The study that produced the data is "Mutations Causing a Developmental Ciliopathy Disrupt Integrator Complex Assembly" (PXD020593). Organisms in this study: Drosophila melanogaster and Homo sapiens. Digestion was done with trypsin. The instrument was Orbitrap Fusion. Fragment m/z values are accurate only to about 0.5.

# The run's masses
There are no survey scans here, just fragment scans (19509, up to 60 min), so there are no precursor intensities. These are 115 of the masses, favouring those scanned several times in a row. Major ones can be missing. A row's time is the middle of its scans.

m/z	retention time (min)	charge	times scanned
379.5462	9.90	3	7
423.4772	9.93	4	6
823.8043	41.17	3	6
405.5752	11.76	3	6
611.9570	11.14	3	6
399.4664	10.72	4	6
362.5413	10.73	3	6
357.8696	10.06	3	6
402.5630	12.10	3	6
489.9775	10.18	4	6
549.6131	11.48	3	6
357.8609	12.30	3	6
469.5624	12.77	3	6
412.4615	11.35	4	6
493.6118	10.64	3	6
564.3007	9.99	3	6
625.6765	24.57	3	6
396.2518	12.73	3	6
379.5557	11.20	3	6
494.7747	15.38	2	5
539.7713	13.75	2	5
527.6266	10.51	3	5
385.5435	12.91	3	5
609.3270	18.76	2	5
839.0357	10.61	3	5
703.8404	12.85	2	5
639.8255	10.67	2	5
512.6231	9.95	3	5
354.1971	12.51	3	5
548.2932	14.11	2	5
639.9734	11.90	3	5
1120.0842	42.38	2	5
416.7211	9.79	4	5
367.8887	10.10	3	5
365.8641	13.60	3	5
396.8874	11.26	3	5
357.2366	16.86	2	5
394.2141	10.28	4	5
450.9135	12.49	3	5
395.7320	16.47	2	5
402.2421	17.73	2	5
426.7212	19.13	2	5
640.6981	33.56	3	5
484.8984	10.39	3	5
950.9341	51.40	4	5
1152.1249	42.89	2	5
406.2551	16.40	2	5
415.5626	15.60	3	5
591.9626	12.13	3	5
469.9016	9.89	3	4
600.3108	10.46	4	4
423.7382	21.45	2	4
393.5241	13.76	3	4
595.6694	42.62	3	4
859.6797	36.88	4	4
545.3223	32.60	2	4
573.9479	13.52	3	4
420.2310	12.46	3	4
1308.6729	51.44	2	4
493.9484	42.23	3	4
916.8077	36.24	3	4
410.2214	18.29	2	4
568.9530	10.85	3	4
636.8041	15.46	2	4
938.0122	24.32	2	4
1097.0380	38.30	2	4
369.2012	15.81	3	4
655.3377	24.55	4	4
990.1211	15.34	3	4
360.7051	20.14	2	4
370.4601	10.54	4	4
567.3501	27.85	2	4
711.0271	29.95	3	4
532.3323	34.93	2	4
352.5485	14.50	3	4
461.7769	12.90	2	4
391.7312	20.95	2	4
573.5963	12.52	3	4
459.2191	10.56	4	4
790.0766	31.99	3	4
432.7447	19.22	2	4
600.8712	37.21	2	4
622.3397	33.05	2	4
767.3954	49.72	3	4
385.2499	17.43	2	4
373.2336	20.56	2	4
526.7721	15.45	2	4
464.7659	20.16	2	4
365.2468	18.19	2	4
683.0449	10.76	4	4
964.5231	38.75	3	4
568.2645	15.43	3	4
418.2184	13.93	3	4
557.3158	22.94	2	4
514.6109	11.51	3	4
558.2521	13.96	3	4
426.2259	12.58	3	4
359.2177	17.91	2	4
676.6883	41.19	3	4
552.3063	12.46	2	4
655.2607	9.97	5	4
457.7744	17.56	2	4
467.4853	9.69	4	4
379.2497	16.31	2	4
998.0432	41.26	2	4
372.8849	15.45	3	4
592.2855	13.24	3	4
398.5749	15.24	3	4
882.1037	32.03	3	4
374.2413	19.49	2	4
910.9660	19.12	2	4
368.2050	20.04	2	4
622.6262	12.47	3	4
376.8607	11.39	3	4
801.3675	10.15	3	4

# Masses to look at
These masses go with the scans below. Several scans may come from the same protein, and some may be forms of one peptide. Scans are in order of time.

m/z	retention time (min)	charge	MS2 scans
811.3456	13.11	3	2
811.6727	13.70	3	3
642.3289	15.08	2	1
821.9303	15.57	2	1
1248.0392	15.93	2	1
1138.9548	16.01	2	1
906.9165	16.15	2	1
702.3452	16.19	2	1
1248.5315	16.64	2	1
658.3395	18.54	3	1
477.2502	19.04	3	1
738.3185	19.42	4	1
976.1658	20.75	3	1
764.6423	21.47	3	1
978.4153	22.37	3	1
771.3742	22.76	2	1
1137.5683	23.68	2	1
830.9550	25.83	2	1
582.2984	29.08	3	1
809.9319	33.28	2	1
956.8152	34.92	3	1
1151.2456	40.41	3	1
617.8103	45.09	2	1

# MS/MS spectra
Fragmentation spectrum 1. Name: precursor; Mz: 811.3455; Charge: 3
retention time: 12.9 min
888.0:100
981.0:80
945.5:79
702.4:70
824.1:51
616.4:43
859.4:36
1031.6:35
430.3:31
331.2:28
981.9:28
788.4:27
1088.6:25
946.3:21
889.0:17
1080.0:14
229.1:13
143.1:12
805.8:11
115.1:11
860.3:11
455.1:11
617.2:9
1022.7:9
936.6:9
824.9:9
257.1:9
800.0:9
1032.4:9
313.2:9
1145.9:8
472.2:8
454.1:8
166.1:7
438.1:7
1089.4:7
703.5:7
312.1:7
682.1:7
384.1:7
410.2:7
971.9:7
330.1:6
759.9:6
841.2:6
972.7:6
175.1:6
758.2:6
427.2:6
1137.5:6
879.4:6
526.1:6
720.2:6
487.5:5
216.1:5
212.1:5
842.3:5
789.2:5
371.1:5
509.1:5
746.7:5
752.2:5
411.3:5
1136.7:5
Putative IDs:
1) AANNTADGAAGDGDWADGNGNADRR - high
Protein: Protein lingerer (lig, Q86S05, Drosophila melanogaster)
Ion assignments: 888.0 is y18(2+), 981.0 is y20(2+), 945.5 is y19(2+), 702.4 is y13(2+), 824.1 is y16(2+), 616.4 is y11(2+), 859.4 is y8, 1031.6 is y21(2+), 430.3 is y8(2+), 331.2 is y2, 788.4 is y15(2+), 1088.6 is y22(2+), 229.1 is a3, 143.1 is b2, 115.1 is a2, 860.3 is y8 iso1, 455.1 is b5-NH3, 1022.7 is y21-H2O(2+), 936.6 is y19-H2O(2+), 257.1 is b3, 313.2 is y2-H2O, 1145.9 is y23(2+), 472.2 is b5, 454.1 is b5-H2O, 166.1 is y2(2+), 971.9 is y20-H2O(2+), 759.9 is y14(2+), 175.1 is y1, 371.1 is b4

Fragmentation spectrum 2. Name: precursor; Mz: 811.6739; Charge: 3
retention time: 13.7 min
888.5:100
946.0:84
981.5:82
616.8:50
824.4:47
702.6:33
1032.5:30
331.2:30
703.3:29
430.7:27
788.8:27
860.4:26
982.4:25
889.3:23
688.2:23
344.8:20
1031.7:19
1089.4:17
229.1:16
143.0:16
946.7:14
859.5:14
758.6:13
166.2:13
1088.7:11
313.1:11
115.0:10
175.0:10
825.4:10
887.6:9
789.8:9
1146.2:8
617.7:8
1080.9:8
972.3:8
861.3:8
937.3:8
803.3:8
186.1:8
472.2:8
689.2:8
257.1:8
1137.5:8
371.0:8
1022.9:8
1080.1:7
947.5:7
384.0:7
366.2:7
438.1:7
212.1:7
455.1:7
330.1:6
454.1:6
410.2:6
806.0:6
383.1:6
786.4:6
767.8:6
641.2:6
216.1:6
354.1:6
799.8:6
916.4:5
Against scan 1, this peptide measures about 0.99 Da heavier. Shared peaks include scan 1's y8(2+), y11(2+), y13(2+), y15(2+), y16(2+), y18(2+), y21(2+) and y23(2+).
Putative IDs:
1) AANNTADGAAGDGDWADGN(+0.98)GNADRR - fairly high
Protein: Protein lingerer (lig, Q86S05, Drosophila melanogaster)
Ion assignments: 888.5 is y18(2+), 946.0 is y19(2+), 981.5 is y20(2+), 616.8 is y11(2+), 824.4 is y16(2+), 702.6 is y13(2+), 331.2 is y2, 430.7 is y8(2+), 788.8 is y15(2+), 860.4 is y8, 688.2 is y6, 344.8 is y6(2+), 1031.7 is y21(2+), 1089.4 is y22(2+), 229.1 is a3, 143.0 is b2, 166.2 is y2(2+), 313.1 is y2-H2O, 115.0 is a2, 175.0 is y1, 1146.2 is y23(2+), 972.3 is y20-H2O(2+), 861.3 is y8 iso1, 803.3 is y7, 472.2 is b5, 689.2 is y6 iso1, 257.1 is b3, 371.0 is b4, 1022.9 is y21-H2O(2+), 1080.1 is y22-H2O(2+), 455.1 is b5-NH3, 454.1 is b5-H2O, 806.0 is parent-H2O(3+), 641.2 is b7-NH3, 354.1 is b4-NH3

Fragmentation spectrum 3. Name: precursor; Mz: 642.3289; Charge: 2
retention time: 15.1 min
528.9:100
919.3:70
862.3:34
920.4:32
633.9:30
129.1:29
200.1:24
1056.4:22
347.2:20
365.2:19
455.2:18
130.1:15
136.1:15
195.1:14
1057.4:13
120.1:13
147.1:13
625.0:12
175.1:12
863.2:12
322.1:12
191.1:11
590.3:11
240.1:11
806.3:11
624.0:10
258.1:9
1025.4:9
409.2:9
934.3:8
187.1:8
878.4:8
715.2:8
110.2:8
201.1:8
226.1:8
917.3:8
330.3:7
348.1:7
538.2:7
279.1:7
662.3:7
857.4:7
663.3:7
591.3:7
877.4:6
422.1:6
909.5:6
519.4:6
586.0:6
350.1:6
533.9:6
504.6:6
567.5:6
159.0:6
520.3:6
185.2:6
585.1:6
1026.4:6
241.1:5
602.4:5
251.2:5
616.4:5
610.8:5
Putative IDs:
1) NIHGPNLEAYR - high
Protein: LD46502p (qkr58E-3, Q95TJ8, Drosophila melanogaster)
Ion assignments: 528.9 is y9(2+), 919.3 is y8, 862.3 is y7, 920.4 is y8 iso1, 200.1 is a2, 1056.4 is y9, 347.2 is b3-H2O, 365.2 is b3, 136.1 is Y immonium, 1057.4 is y9 iso1, 175.1 is y1, 863.2 is y7 iso1, 409.2 is y3, 538.2 is y4, 857.4 is b8-H2O, 422.1 is b4

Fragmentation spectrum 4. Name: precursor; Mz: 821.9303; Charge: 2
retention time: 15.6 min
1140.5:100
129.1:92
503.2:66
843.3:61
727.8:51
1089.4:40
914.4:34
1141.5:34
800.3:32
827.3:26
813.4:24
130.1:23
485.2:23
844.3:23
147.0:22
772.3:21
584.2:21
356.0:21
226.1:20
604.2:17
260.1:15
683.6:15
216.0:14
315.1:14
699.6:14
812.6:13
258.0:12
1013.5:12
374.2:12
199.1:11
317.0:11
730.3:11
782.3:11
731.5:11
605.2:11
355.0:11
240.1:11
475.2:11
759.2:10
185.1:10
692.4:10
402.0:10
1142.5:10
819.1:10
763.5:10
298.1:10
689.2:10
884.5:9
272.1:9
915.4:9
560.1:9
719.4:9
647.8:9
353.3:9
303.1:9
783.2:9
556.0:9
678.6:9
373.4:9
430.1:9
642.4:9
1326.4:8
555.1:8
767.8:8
Putative IDs:
1) TSKGEPTVPEEEVIK - high
Protein: Eukaryotic translation initiation factor 3 subunit H (eIF3h, Q9U9Q4, Drosophila melanogaster)
Ion assignments: 1140.5 is y10, 129.1 is y1-H2O, 503.2 is b5, 843.3 is y7, 727.8 is y13(2+), 1141.5 is y10 iso1, 800.3 is b8, 485.2 is b5-H2O, 844.3 is y7 iso1, 147.0 is y1, 260.1 is y2, 374.2 is b4, 317.0 is b3, 782.3 is b8-H2O, 475.2 is a5, 692.4 is b13(2+)

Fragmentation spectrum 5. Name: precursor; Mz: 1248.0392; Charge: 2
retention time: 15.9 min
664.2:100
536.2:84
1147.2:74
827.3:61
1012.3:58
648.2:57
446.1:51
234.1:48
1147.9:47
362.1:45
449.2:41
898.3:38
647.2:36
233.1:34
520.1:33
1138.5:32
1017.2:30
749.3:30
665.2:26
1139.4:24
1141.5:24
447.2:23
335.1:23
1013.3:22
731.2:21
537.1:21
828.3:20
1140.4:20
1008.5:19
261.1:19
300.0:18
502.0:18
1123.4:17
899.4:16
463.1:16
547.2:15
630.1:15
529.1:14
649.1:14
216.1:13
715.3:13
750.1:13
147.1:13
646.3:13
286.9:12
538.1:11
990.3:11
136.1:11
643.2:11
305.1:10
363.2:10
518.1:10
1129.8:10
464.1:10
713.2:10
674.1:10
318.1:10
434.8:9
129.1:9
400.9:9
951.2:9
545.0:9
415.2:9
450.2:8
Putative IDs:
1) SDPYGQTGGSGNAYQNAYQSSGASK - high
Protein: Protein lingerer (lig, Q86S05, Drosophila melanogaster)
Ion assignments: 664.2 is y7, 536.2 is y6, 1147.2 is y23(2+), 827.3 is y8, 1012.3 is y10, 648.2 is b6, 234.1 is y2, 362.1 is y4, 449.2 is y5, 898.3 is y9, 647.2 is y7-NH3, 520.1 is b5, 1017.2 is y21(2+), 749.3 is b7, 665.2 is y7 iso1, 1013.3 is y10 iso1, 731.2 is b7-H2O, 537.1 is y6 iso1, 828.3 is y8 iso1, 300.0 is b3, 899.4 is y9 iso1, 463.1 is b4, 630.1 is b6-H2O, 649.1 is b6 iso1, 750.1 is b7 iso1, 147.1 is y1, 990.3 is b11-NH3, 136.1 is Y immonium, 305.1 is y3, 363.2 is y4 iso1, 129.1 is y1-H2O, 450.2 is y5 iso1

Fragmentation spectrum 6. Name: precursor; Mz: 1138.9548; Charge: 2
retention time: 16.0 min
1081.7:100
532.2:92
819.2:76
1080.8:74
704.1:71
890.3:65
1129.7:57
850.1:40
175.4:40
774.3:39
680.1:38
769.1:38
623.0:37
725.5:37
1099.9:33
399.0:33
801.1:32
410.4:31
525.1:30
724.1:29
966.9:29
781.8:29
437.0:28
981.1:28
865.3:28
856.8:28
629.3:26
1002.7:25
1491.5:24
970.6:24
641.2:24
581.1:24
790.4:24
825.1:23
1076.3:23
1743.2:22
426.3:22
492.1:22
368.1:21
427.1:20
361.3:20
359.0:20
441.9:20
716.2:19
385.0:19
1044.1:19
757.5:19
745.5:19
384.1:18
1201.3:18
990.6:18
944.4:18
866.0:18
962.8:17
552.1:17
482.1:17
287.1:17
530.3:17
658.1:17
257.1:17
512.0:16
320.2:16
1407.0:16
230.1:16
Against scan 2, the neutral mass is about 156.10 Da lighter. The peaks in common include scan 2's b3. Shifted by that mass: scan 2's y6 to 532.2 (y5 here), y8 to 704.1 (y7 here).
Putative IDs:
1) AANNTADGAAGDGDWADGN(+0.98)GNADR - fairly high
Protein: Protein lingerer (lig, Q86S05, Drosophila melanogaster)
Ion assignments: 532.2 is y5, 819.2 is y8, 704.1 is y7, 890.3 is y9, 1129.7 is parent-H2O(2+), 769.1 is b9-NH3, 525.1 is b6-H2O, 781.8 is y16(2+), 629.3 is y6-H2O, 1491.5 is y15, 641.2 is b7-NH3, 1076.3 is y10, 361.3 is y3, 1201.3 is b14, 658.1 is b7, 257.1 is b3

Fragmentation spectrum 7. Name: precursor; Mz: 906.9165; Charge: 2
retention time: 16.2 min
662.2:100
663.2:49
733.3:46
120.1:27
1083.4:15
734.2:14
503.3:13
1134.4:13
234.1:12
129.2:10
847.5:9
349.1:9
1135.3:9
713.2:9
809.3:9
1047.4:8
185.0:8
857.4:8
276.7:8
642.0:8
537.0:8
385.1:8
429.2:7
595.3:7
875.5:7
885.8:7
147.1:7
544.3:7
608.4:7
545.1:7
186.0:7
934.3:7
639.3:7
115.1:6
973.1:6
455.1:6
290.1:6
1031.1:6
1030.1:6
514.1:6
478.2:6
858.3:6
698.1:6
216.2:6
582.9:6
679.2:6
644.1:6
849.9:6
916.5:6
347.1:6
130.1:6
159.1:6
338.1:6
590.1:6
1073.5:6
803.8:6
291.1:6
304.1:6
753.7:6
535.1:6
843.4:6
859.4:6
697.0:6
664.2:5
Putative IDs:
1) AAFSGSSASNSLAPSEDSK - high
Protein: Dikar, isoform F (dikar, M9PEI6, Drosophila melanogaster)
Ion assignments: 662.2 is y6, 663.2 is y6 iso1, 733.3 is y7, 120.1 is F immonium, 734.2 is y7 iso1, 503.3 is b6-H2O, 1134.4 is y11, 234.1 is y2, 129.2 is y1-H2O, 349.1 is y3, 1135.3 is y11 iso1, 1047.4 is y10, 147.1 is y1, 115.1 is a2, 290.1 is b3, 478.2 is y4, 679.2 is b8, 644.1 is y6-H2O, 590.1 is b7-H2O

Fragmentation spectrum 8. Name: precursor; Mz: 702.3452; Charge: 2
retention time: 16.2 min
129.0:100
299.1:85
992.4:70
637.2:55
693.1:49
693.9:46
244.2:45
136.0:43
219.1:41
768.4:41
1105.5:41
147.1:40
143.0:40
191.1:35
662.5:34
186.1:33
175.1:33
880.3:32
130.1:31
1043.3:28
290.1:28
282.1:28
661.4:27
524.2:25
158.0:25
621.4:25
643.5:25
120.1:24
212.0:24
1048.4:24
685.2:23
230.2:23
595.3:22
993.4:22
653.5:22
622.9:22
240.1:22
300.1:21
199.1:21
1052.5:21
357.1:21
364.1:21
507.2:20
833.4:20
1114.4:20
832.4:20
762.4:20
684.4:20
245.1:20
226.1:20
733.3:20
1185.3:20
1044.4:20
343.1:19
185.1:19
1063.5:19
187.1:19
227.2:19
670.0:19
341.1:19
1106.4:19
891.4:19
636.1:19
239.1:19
Putative IDs:
1) NALITETC(+57.02)EGAPK - high
Protein: Dikar, isoform F (dikar, M9PEI6, Drosophila melanogaster)
Ion assignments: 129.0 is y1-H2O, 299.1 is b3, 992.4 is y9, 693.1 is parent-H2O(2+), 244.2 is y2, 1105.5 is y10, 147.1 is y1, 186.1 is b2, 282.1 is b3-NH3, 158.0 is a2, 993.4 is y9 iso1, 762.4 is y7, 226.1 is y2-H2O, 1106.4 is y10 iso1, 891.4 is y8

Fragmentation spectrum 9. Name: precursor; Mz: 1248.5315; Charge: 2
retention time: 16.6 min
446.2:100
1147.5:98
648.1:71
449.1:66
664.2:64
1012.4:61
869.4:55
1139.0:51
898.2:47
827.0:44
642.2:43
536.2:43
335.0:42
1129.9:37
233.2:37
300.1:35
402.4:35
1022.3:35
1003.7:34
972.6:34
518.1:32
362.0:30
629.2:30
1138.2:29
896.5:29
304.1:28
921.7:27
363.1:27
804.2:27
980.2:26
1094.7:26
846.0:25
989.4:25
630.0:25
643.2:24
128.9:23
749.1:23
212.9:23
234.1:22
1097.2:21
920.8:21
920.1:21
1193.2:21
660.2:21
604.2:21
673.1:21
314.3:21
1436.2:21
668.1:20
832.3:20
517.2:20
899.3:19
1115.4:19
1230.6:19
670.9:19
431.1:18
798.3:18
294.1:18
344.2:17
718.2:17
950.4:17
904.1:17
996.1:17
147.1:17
Relative to scan 5, this peptide measures about 0.98 Da heavier. The peaks in common include that scan's y4, y5, y6, y7, y8, y9, y10 and y23(2+).
Putative IDs:
1) SDPYGQTGGSGN(+0.98)AYQNAYQSSGASK - fairly high
2) SDPYGQTGGSGNAYQ(+0.98)NAYQSSGASK - very low
Same sequence; the site is what is uncertain.
Protein: Protein lingerer (lig, Q86S05, Drosophila melanogaster)
Ion assignments for the leading candidate: 1147.5 is y23(2+), 648.1 is b6, 449.1 is y5, 664.2 is y7, 1012.4 is y10, 898.2 is y9, 827.0 is y8, 536.2 is y6, 300.1 is b3, 362.0 is y4, 846.0 is y17(2+) or b9-NH3, 989.4 is b11-H2O or y20(2+), 630.0 is b6-H2O, 128.9 is y1-H2O, 749.1 is b7, 1193.2 is b13, 899.3 is y9 iso1, 431.1 is y5-H2O, 950.4 is b10, 147.1 is y1

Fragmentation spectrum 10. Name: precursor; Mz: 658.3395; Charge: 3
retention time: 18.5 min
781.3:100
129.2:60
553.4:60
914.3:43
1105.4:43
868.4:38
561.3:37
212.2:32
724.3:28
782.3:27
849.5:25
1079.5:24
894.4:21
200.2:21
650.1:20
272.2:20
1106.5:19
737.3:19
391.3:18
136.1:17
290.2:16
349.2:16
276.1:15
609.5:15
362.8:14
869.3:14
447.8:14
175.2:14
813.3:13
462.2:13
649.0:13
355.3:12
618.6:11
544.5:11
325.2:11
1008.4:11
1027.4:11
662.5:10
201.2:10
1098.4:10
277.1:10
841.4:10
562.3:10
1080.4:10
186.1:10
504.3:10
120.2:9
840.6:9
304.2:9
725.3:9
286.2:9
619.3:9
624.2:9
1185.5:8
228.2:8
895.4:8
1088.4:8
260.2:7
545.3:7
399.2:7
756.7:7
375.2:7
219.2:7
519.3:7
Putative IDs:
1) FKGQYLMPNIGYGSNKR - high
Protein: Large ribosomal subunit protein eL32 (RpL32, P04359, Drosophila melanogaster)
Ion assignments: 781.3 is y7, 553.4 is y10(2+), 1105.4 is y10, 868.4 is b7, 561.3 is y5, 724.3 is y6, 782.3 is y7 iso1, 849.5 is y15(2+), 1079.5 is b9, 894.4 is y8, 1106.5 is y10 iso1, 737.3 is b6, 391.3 is y7(2+), 136.1 is Y immonium, 276.1 is b2, 362.8 is y6(2+), 869.3 is b7 iso1, 447.8 is y8(2+), 175.2 is y1, 1008.4 is y9, 562.3 is y5 iso1, 1080.4 is b9 iso1, 504.3 is y4, 840.6 is y15-H2O(2+), 725.3 is y6 iso1, 619.3 is y11(2+), 624.2 is b5, 895.4 is y8 iso1, 399.2 is y3-H2O, 756.7 is y13(2+)

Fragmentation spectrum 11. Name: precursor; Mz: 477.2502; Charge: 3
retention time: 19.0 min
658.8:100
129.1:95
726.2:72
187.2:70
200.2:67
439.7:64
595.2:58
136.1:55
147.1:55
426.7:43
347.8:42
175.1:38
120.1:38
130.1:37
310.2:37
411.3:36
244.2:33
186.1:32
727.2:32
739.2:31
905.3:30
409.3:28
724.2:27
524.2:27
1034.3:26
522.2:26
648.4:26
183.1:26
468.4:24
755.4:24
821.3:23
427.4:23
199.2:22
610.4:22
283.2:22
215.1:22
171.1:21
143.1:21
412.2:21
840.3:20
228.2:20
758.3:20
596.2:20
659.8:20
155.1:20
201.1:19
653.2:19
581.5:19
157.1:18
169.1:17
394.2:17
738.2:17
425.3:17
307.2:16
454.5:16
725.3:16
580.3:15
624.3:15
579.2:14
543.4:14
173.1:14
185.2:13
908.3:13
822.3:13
Putative IDs:
1) IPGKEFYADVYK - high
Protein: LD46502p (qkr58E-3, Q95TJ8, Drosophila melanogaster)
Ion assignments: 658.8 is y11(2+), 129.1 is y1-H2O, 439.7 is y11(3+), 595.2 is y5, 136.1 is Y immonium, 147.1 is y1, 120.1 is F immonium, 310.2 is y2, 905.3 is y7, 409.3 is y3, 524.2 is y4, 1034.3 is y8, 183.1 is a2, 610.4 is y10(2+), 758.3 is y6, 596.2 is y5 iso1

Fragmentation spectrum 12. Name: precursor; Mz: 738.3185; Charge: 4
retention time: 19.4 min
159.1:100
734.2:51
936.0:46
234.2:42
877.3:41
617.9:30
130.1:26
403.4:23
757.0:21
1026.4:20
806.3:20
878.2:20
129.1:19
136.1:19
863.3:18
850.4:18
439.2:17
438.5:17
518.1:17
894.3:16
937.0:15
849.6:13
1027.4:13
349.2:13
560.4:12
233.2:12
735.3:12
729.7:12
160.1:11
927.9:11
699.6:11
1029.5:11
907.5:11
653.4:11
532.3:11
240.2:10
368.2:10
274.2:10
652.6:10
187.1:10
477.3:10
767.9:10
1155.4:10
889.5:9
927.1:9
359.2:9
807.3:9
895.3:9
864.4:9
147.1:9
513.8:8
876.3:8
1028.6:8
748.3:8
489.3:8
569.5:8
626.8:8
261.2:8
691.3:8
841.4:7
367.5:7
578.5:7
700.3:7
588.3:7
Putative IDs:
1) QQQAHDDAWGDWNNEEYEGSLKDSK - high
Protein: Protein lingerer (lig, Q86S05, Drosophila melanogaster)
Ion assignments: 159.1 is W immonium, 734.2 is y7, 936.0 is y16(2+), 234.2 is y2, 877.3 is b8-NH3, 757.0 is y13(2+), 1026.4 is y9, 806.3 is b7-NH3, 878.2 is b8-NH3 iso1, 136.1 is Y immonium, 863.3 is y8, 894.3 is b8, 1027.4 is y9 iso1, 349.2 is y3, 735.3 is y7 iso1, 907.5 is y15(2+), 477.3 is y4, 767.9 is b13-H2O(2+), 1155.4 is y10, 807.3 is b7-NH3 iso1, 895.3 is b8 iso1, 864.4 is y8 iso1, 147.1 is y1, 513.8 is y9(2+), 876.3 is b8-H2O, 569.5 is b10(2+), 626.8 is b11(2+), 367.5 is y7(2+), 578.5 is y10(2+)

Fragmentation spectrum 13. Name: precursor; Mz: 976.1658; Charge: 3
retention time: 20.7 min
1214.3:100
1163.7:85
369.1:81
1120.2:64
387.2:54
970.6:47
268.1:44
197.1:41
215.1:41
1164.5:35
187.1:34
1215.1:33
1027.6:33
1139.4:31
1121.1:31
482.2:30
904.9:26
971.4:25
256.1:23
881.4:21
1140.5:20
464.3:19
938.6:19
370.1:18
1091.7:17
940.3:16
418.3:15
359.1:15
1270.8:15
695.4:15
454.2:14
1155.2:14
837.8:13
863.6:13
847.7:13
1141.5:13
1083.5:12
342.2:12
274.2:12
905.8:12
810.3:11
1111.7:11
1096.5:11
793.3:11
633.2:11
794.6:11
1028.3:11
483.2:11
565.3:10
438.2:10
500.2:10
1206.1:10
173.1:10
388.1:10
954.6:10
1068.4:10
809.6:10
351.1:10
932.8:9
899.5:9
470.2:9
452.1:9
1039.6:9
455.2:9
Putative IDs:
1) LTATITSGQINTHAQHIAQFC(+57.02)SQSLAK - high
Protein: Eukaryotic translation initiation factor 3 subunit H (eIF3h, Q9U9Q4, Drosophila melanogaster)
Ion assignments: 1214.3 is y22(2+), 1163.7 is y21(2+), 369.1 is b4-H2O, 1120.2 is y20(2+), 387.2 is b4, 970.6 is parent-H2O(3+), 268.1 is b3-H2O, 197.1 is b2-H2O, 215.1 is b2, 187.1 is a2, 1027.6 is y18(2+), 1139.4 is y10, 482.2 is b5-H2O, 904.9 is y25(3+) or y16-H2O(2+), 881.4 is y24(3+), 1140.5 is y10 iso1, 938.6 is y26(3+), 370.1 is b4-H2O iso1, 1091.7 is y19(2+), 940.3 is y8, 418.3 is y4, 1270.8 is y23(2+), 695.4 is y12(2+), 837.8 is b16(2+), 863.6 is y15(2+), 847.7 is y23(3+), 1083.5 is b11-NH3, 793.3 is y7, 633.2 is y6, 483.2 is b5-H2O iso1, 500.2 is b5, 388.1 is b4 iso1, 1068.4 is y9

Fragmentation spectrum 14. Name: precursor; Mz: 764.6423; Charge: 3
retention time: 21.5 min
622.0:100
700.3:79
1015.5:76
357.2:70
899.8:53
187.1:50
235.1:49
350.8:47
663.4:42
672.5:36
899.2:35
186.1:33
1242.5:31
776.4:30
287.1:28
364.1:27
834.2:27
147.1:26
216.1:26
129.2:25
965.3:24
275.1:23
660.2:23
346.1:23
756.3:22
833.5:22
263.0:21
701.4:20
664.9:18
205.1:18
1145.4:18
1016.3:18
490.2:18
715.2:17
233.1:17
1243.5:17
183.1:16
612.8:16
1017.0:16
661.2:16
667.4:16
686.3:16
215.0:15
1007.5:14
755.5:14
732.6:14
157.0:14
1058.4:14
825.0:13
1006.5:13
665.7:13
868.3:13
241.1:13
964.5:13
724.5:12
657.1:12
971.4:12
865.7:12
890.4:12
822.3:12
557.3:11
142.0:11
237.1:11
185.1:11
Putative IDs:
1) MMTMMDSMSDNELDNRDGAK - high
Protein: Signal recognition particle 54 kDa protein (Srp54k, Q9V3D9, Drosophila melanogaster)
Ion assignments: 1015.5 is y18(2+), 899.8 is y16(2+), 235.1 is a2, 776.4 is y14(2+), 364.1 is b3, 834.2 is y15(2+), 147.1 is y1, 965.3 is y17(2+), 275.1 is y3, 660.2 is y6, 346.1 is b3-H2O, 263.0 is b2, 667.4 is y12(2+), 1006.5 is y18-H2O(2+)

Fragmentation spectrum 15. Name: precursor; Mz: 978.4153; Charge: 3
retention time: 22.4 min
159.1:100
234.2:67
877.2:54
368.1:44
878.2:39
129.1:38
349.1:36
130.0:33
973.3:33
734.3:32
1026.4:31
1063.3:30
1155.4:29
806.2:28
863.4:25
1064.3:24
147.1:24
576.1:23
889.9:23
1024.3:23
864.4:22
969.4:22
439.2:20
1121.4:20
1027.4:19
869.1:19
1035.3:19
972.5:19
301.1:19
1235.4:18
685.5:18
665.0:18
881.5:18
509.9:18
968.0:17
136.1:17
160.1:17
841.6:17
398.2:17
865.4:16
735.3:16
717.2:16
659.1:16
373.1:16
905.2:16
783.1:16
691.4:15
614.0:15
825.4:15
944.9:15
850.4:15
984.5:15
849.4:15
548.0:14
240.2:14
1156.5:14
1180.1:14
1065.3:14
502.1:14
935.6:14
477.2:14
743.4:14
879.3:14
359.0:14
Against scan 12, this peptide measures about 17.02 Da lighter. The peaks in common include that scan's y1, y2, y3, y4, y7, y8, y9 and y10. Moved by the same mass: that scan's b8 to 877.2.
Putative IDs:
1) (-17.03)-QQQAHDDAWGDWNNEEYEGSLKDSK - high
Protein: Protein lingerer (lig, Q86S05, Drosophila melanogaster)
Ion assignments: 159.1 is W immonium, 234.2 is y2, 877.2 is b8, 368.1 is b3, 129.1 is y1-H2O, 349.1 is y3, 734.3 is y7, 1026.4 is y9, 1063.3 is b9, 1155.4 is y10, 806.2 is b7, 863.4 is y8, 147.1 is y1, 576.1 is b5, 889.9 is b15(2+), 439.2 is b8(2+) or b4, 1027.4 is y9 iso1, 972.5 is parent-H2O(3+), 1235.4 is b11, 136.1 is Y immonium, 735.3 is y7 iso1, 717.2 is y7-NH3, 825.4 is b14(2+), 1156.5 is y10 iso1, 477.2 is y4

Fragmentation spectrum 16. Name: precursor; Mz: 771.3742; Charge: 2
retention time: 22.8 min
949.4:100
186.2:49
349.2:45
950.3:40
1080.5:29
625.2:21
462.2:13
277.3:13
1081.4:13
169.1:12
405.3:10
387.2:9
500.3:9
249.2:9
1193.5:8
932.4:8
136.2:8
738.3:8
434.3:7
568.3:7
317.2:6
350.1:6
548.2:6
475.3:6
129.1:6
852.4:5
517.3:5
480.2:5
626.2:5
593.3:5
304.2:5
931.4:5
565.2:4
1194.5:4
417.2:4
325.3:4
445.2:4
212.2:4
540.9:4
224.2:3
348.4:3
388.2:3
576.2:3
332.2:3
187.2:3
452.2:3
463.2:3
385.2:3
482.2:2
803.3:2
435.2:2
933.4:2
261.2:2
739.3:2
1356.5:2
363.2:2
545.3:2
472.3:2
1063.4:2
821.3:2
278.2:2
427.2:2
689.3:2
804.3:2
Putative IDs:
1) GQYLMPNIGYGSNK - high
Protein: Large ribosomal subunit protein eL32 (RpL32, P04359, Drosophila melanogaster)
Ion assignments: 949.4 is y9, 186.2 is b2, 349.2 is b3, 950.3 is y9 iso1, 1080.5 is y10, 625.2 is y6, 462.2 is b4, 1081.4 is y10 iso1, 169.1 is b2-NH3, 405.3 is y4, 387.2 is y4-H2O, 1193.5 is y11, 932.4 is y9-NH3, 136.2 is Y immonium, 738.3 is y7, 434.3 is a4, 568.3 is y5, 350.1 is b3 iso1, 475.3 is y9(2+), 129.1 is y1-H2O, 852.4 is y8, 626.2 is y6 iso1, 593.3 is b5, 931.4 is y9-H2O, 565.2 is a5, 445.2 is b4-NH3, 540.9 is y10(2+), 576.2 is b5-NH3, 332.2 is b3-NH3, 463.2 is b4 iso1, 933.4 is y9-NH3 iso1, 261.2 is y2, 739.3 is y7 iso1, 1356.5 is y12

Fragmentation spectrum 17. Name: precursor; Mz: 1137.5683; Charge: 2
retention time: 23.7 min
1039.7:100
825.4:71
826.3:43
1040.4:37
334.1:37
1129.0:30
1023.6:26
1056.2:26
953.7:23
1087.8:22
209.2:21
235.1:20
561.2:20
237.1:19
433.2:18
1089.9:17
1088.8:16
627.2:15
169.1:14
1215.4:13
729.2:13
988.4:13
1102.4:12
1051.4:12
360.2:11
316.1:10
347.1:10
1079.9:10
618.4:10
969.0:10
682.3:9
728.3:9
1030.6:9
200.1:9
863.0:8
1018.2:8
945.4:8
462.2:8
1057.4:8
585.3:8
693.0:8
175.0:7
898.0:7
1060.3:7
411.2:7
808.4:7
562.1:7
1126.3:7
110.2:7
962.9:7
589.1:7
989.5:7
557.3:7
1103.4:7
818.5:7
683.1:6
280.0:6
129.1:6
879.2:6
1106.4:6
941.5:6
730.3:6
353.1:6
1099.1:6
Putative IDs:
1) VPHVQGYYDLNYPPASLGAGR - high
Protein: Protein lingerer (lig, Q86S05, Drosophila melanogaster)
Ion assignments: 1039.7 is y19(2+), 825.4 is y9, 826.3 is y9 iso1, 334.1 is b3, 1087.8 is y20(2+), 561.2 is b5, 433.2 is b4, 169.1 is a2, 1215.4 is y12, 988.4 is y10, 1102.4 is y11, 360.2 is y4, 316.1 is b3-H2O, 618.4 is b6, 728.3 is y8, 1030.6 is y19-H2O(2+), 175.0 is y1, 808.4 is y9-NH3, 562.1 is b5 iso1, 110.2 is H immonium, 989.5 is y10 iso1, 1103.4 is y11 iso1

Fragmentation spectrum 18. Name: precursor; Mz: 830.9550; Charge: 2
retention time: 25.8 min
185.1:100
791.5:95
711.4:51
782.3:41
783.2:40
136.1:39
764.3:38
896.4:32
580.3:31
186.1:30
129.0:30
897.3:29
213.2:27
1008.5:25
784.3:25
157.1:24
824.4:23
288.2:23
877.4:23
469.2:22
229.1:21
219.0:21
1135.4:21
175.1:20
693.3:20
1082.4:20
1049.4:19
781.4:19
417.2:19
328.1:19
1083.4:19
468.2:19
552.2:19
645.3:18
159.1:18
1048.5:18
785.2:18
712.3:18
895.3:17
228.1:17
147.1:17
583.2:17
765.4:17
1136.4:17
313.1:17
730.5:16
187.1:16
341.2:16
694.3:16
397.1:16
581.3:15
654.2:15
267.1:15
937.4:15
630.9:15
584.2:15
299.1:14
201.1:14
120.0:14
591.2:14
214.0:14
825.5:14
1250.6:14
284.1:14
Putative IDs:
1) IAVGANSGNLAIYELR - high
Protein: Rabconnectin-3B, isoform A (Rbcn-3B, Q9W543, Drosophila melanogaster)
Ion assignments: 185.1 is b2, 136.1 is Y immonium, 764.3 is y6, 580.3 is y4, 157.1 is a2 or y1-H2O, 288.2 is y2, 877.4 is y7, 1135.4 is y10, 175.1 is y1, 693.3 is y5, 417.2 is y3, 1048.5 is y9, 765.4 is y6 iso1, 1136.4 is y10 iso1, 313.1 is a4, 341.2 is b4, 581.3 is y4 iso1, 284.1 is b3

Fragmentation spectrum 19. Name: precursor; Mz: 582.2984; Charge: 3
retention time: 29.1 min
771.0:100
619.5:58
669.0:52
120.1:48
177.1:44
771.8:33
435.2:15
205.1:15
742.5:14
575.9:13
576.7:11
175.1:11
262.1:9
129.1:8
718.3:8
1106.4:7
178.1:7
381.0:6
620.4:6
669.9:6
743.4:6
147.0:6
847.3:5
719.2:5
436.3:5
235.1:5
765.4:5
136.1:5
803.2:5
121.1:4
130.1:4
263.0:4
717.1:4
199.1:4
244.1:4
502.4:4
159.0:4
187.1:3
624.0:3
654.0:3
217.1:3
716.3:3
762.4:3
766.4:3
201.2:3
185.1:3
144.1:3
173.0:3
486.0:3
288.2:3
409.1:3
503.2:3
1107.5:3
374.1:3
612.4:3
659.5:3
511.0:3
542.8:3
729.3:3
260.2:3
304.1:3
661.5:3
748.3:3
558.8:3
Putative IDs:
1) GFGFVSFREPADFIR - high
Protein: RNA-binding protein 42 (Dmel\CG2931, Q9VND7, Drosophila melanogaster)
Ion assignments: 771.0 is y13(2+), 619.5 is y10(2+), 669.0 is y11(2+), 120.1 is F immonium, 177.1 is a2, 435.2 is y3, 205.1 is b2, 742.5 is y12(2+), 575.9 is y9(2+), 175.1 is y1, 262.1 is b3, 718.3 is y6, 847.3 is y7, 436.3 is y3 iso1, 244.1 is b3-H2O, 502.4 is y8(2+), 187.1 is b2-H2O, 288.2 is y2, 409.1 is b4, 729.3 is b13(2+)

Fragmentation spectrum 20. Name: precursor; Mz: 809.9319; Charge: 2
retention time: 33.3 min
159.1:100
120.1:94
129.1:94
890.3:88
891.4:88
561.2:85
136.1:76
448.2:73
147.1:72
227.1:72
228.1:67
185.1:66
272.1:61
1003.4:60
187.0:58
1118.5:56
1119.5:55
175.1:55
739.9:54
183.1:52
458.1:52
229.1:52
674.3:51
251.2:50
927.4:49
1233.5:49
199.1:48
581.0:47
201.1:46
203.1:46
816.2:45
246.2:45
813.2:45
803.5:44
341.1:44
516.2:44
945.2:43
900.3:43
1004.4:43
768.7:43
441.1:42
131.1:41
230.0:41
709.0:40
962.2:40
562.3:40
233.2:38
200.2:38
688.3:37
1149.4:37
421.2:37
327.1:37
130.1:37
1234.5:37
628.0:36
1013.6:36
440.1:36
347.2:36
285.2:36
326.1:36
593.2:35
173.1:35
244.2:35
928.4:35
Putative IDs:
1) SALNDDLSELLTTVK - high
Protein: Dikar, isoform F (dikar, M9PEI6, Drosophila melanogaster)
Ion assignments: 159.1 is b2, 890.3 is y8, 561.2 is y5, 448.2 is y4, 147.1 is y1, 272.1 is b3, 1003.4 is y9, 1118.5 is y10, 674.3 is y6, 1233.5 is y11, 816.2 is b8, 246.2 is y2, 803.5 is y7, 945.2 is b9, 1004.4 is y9 iso1, 131.1 is a2, 562.3 is y5 iso1, 1234.5 is y11 iso1, 347.2 is y3, 244.2 is a3

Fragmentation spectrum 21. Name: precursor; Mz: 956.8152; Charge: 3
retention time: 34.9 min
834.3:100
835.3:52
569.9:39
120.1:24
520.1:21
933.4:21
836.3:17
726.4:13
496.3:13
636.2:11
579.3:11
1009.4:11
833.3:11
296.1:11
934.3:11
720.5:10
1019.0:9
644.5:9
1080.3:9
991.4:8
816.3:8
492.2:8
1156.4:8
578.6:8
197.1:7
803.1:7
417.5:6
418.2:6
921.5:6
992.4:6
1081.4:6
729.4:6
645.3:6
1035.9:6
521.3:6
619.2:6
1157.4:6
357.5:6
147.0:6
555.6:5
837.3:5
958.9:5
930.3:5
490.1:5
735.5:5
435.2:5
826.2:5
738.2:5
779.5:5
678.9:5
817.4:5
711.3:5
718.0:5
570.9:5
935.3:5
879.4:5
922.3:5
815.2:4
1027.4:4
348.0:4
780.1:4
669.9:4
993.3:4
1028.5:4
Putative IDs:
1) LTVPPPPMPPPPTFMSTFVPTGSGGGSSK - fairly high
Protein: RNA-binding protein 42 (Dmel\CG2931, Q9VND7, Drosophila melanogaster)
Ion assignments: 834.3 is y10, 835.3 is y10 iso1, 120.1 is F immonium, 933.4 is y11, 726.4 is b14-H2O(2+), 636.2 is y8, 579.3 is y7, 833.3 is b8, 296.1 is b3-H2O, 934.3 is y11 iso1, 1019.0 is y21(2+), 1080.3 is y12, 816.3 is y10-H2O, 492.2 is y6, 197.1 is b2-H2O, 921.5 is y19(2+), 1081.4 is y12 iso1, 619.2 is y8-NH3, 147.0 is y1, 930.3 is b9, 490.1 is b5-H2O, 735.5 is b14(2+), 435.2 is y5, 817.4 is y10-H2O iso1, 1027.4 is b10

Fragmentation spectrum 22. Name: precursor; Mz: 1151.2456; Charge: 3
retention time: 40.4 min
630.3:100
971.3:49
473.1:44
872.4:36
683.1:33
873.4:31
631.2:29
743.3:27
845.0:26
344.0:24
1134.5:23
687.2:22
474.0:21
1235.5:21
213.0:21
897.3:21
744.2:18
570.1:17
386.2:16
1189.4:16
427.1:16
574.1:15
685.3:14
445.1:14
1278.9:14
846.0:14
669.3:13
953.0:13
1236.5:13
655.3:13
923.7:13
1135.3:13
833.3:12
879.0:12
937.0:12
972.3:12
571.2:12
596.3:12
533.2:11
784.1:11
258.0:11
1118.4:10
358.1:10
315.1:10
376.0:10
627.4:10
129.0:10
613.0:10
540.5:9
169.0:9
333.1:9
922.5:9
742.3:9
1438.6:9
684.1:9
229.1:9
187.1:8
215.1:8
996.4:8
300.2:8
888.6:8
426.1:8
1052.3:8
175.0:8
Putative IDs:
1) LTPDMEPIPC(+57.02)KPIFFDLAMTYVELPSLEGK - high
Protein: Signal recognition particle subunit SRP68 (Srp68, Q9VSS2, Drosophila melanogaster)
Ion assignments: 630.3 is y6, 971.3 is y9, 872.4 is y8, 631.2 is y6 iso1, 743.3 is y7, 1134.5 is y10, 687.2 is b6, 1235.5 is y11, 897.3 is b8, 427.1 is b4, 1236.5 is y11 iso1, 1135.3 is y10 iso1, 833.3 is y15(2+), 972.3 is y9 iso1, 533.2 is y5, 784.1 is b7, 315.1 is y3-H2O, 129.0 is y1-H2O, 333.1 is y3, 922.5 is y24(3+), 187.1 is a2, 215.1 is b2

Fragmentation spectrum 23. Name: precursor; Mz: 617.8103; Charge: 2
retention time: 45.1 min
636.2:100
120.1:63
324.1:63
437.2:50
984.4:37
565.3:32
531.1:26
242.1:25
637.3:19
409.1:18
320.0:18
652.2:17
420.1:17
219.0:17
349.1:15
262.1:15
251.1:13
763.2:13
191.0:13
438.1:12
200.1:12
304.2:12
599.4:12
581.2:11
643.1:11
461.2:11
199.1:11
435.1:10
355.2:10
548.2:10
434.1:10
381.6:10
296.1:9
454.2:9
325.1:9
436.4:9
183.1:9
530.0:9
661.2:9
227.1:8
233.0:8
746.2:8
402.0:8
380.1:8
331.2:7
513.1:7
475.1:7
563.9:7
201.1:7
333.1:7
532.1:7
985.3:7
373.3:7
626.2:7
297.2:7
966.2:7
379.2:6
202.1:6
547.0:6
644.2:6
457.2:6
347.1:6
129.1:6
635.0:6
Putative IDs:
1) (-17.03)-QVLLQAFNSMT - high
Protein: RNA-binding protein 42 (Dmel\CG2931, Q9VND7, Drosophila melanogaster)
Ion assignments: 636.2 is b6, 324.1 is b3, 437.2 is b4, 984.4 is b9, 565.3 is b5, 637.3 is b6 iso1, 409.1 is a4, 320.0 is y3-H2O, 652.2 is y6-H2O, 420.1 is b4-NH3, 251.1 is y2, 438.1 is b4 iso1, 581.2 is y5-H2O, 435.1 is y4-NH3, 548.2 is b5-NH3, 434.1 is y4-H2O, 296.1 is a3, 183.1 is a2, 233.0 is y2-H2O, 985.3 is b9 iso1

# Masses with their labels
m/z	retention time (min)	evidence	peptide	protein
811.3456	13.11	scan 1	AANNTADGAAGDGDWADGNGNADRR	lig
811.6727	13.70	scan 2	AANNTADGAAGDGDWADGN(+0.98)GNADRR	lig
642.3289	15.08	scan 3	NIHGPNLEAYR	qkr58E-3
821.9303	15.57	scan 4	TSKGEPTVPEEEVIK	eIF3h
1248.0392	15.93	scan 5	SDPYGQTGGSGNAYQNAYQSSGASK	lig
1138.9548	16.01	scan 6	AANNTADGAAGDGDWADGN(+0.98)GNADR	lig
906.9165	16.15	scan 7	AAFSGSSASNSLAPSEDSK	dikar
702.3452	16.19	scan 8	NALITETC(+57.02)EGAPK	dikar
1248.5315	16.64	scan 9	SDPYGQTGGSGN(+0.98)AYQNAYQSSGASK (site uncertain)	lig
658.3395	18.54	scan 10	FKGQYLMPNIGYGSNKR	RpL32
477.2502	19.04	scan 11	IPGKEFYADVYK	qkr58E-3
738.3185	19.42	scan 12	QQQAHDDAWGDWNNEEYEGSLKDSK	lig
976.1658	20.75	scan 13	LTATITSGQINTHAQHIAQFC(+57.02)SQSLAK	eIF3h
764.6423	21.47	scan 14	MMTMMDSMSDNELDNRDGAK	Srp54k
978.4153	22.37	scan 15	(-17.03)-QQQAHDDAWGDWNNEEYEGSLKDSK	lig
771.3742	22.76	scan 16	GQYLMPNIGYGSNK	RpL32
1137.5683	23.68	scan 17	VPHVQGYYDLNYPPASLGAGR	lig
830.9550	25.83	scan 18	IAVGANSGNLAIYELR	Rbcn-3B
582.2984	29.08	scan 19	GFGFVSFREPADFIR	RNA-binding protein 42 (Q9VND7)
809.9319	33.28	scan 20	SALNDDLSELLTTVK	dikar
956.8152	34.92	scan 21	LTVPPPPMPPPPTFMSTFVPTGSGGGSSK	RNA-binding protein 42 (Q9VND7)
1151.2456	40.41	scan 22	LTPDMEPIPC(+57.02)KPIFFDLAMTYVELPSLEGK	Srp68
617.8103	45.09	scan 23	(-17.03)-QVLLQAFNSMT	RNA-binding protein 42 (Q9VND7)

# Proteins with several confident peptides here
- Scans 1, 2, 5, 6, 9, 12, 15 and 17: 5 peptides of Protein lingerer (lig, Q86S05, Drosophila melanogaster). These scans cover residues 141-165, 305-329, 694-718 and 1075-1095 of its 1375 residues.
- Scans 3 and 11: 2 peptides of LD46502p (qkr58E-3, Q95TJ8, Drosophila melanogaster). These scans cover residues 66-77 and 208-218 of its 320 residues.
- Scans 4 and 13: 2 peptides of Eukaryotic translation initiation factor 3 subunit H (eIF3h, Q9U9Q4, Drosophila melanogaster). These scans cover residues 270-284 and 295-321 of its 338 residues.
- Scans 7, 8 and 20: 3 peptides of Dikar, isoform F (dikar, M9PEI6, Drosophila melanogaster). These scans cover residues 1306-1320, 1450-1468 and 1894-1906 of its 3261 residues.
- Scans 10 and 16: 2 peptides of Large ribosomal subunit protein eL32 (RpL32, P04359, Drosophila melanogaster). These scans cover residues 48-64 of its 134 residues.
- Scans 19, 21 and 23: 3 peptides of RNA-binding protein 42 (Dmel\CG2931, Q9VND7, Drosophila melanogaster). These scans cover residues 60-88, 240-254 and 292-302 of its 302 residues.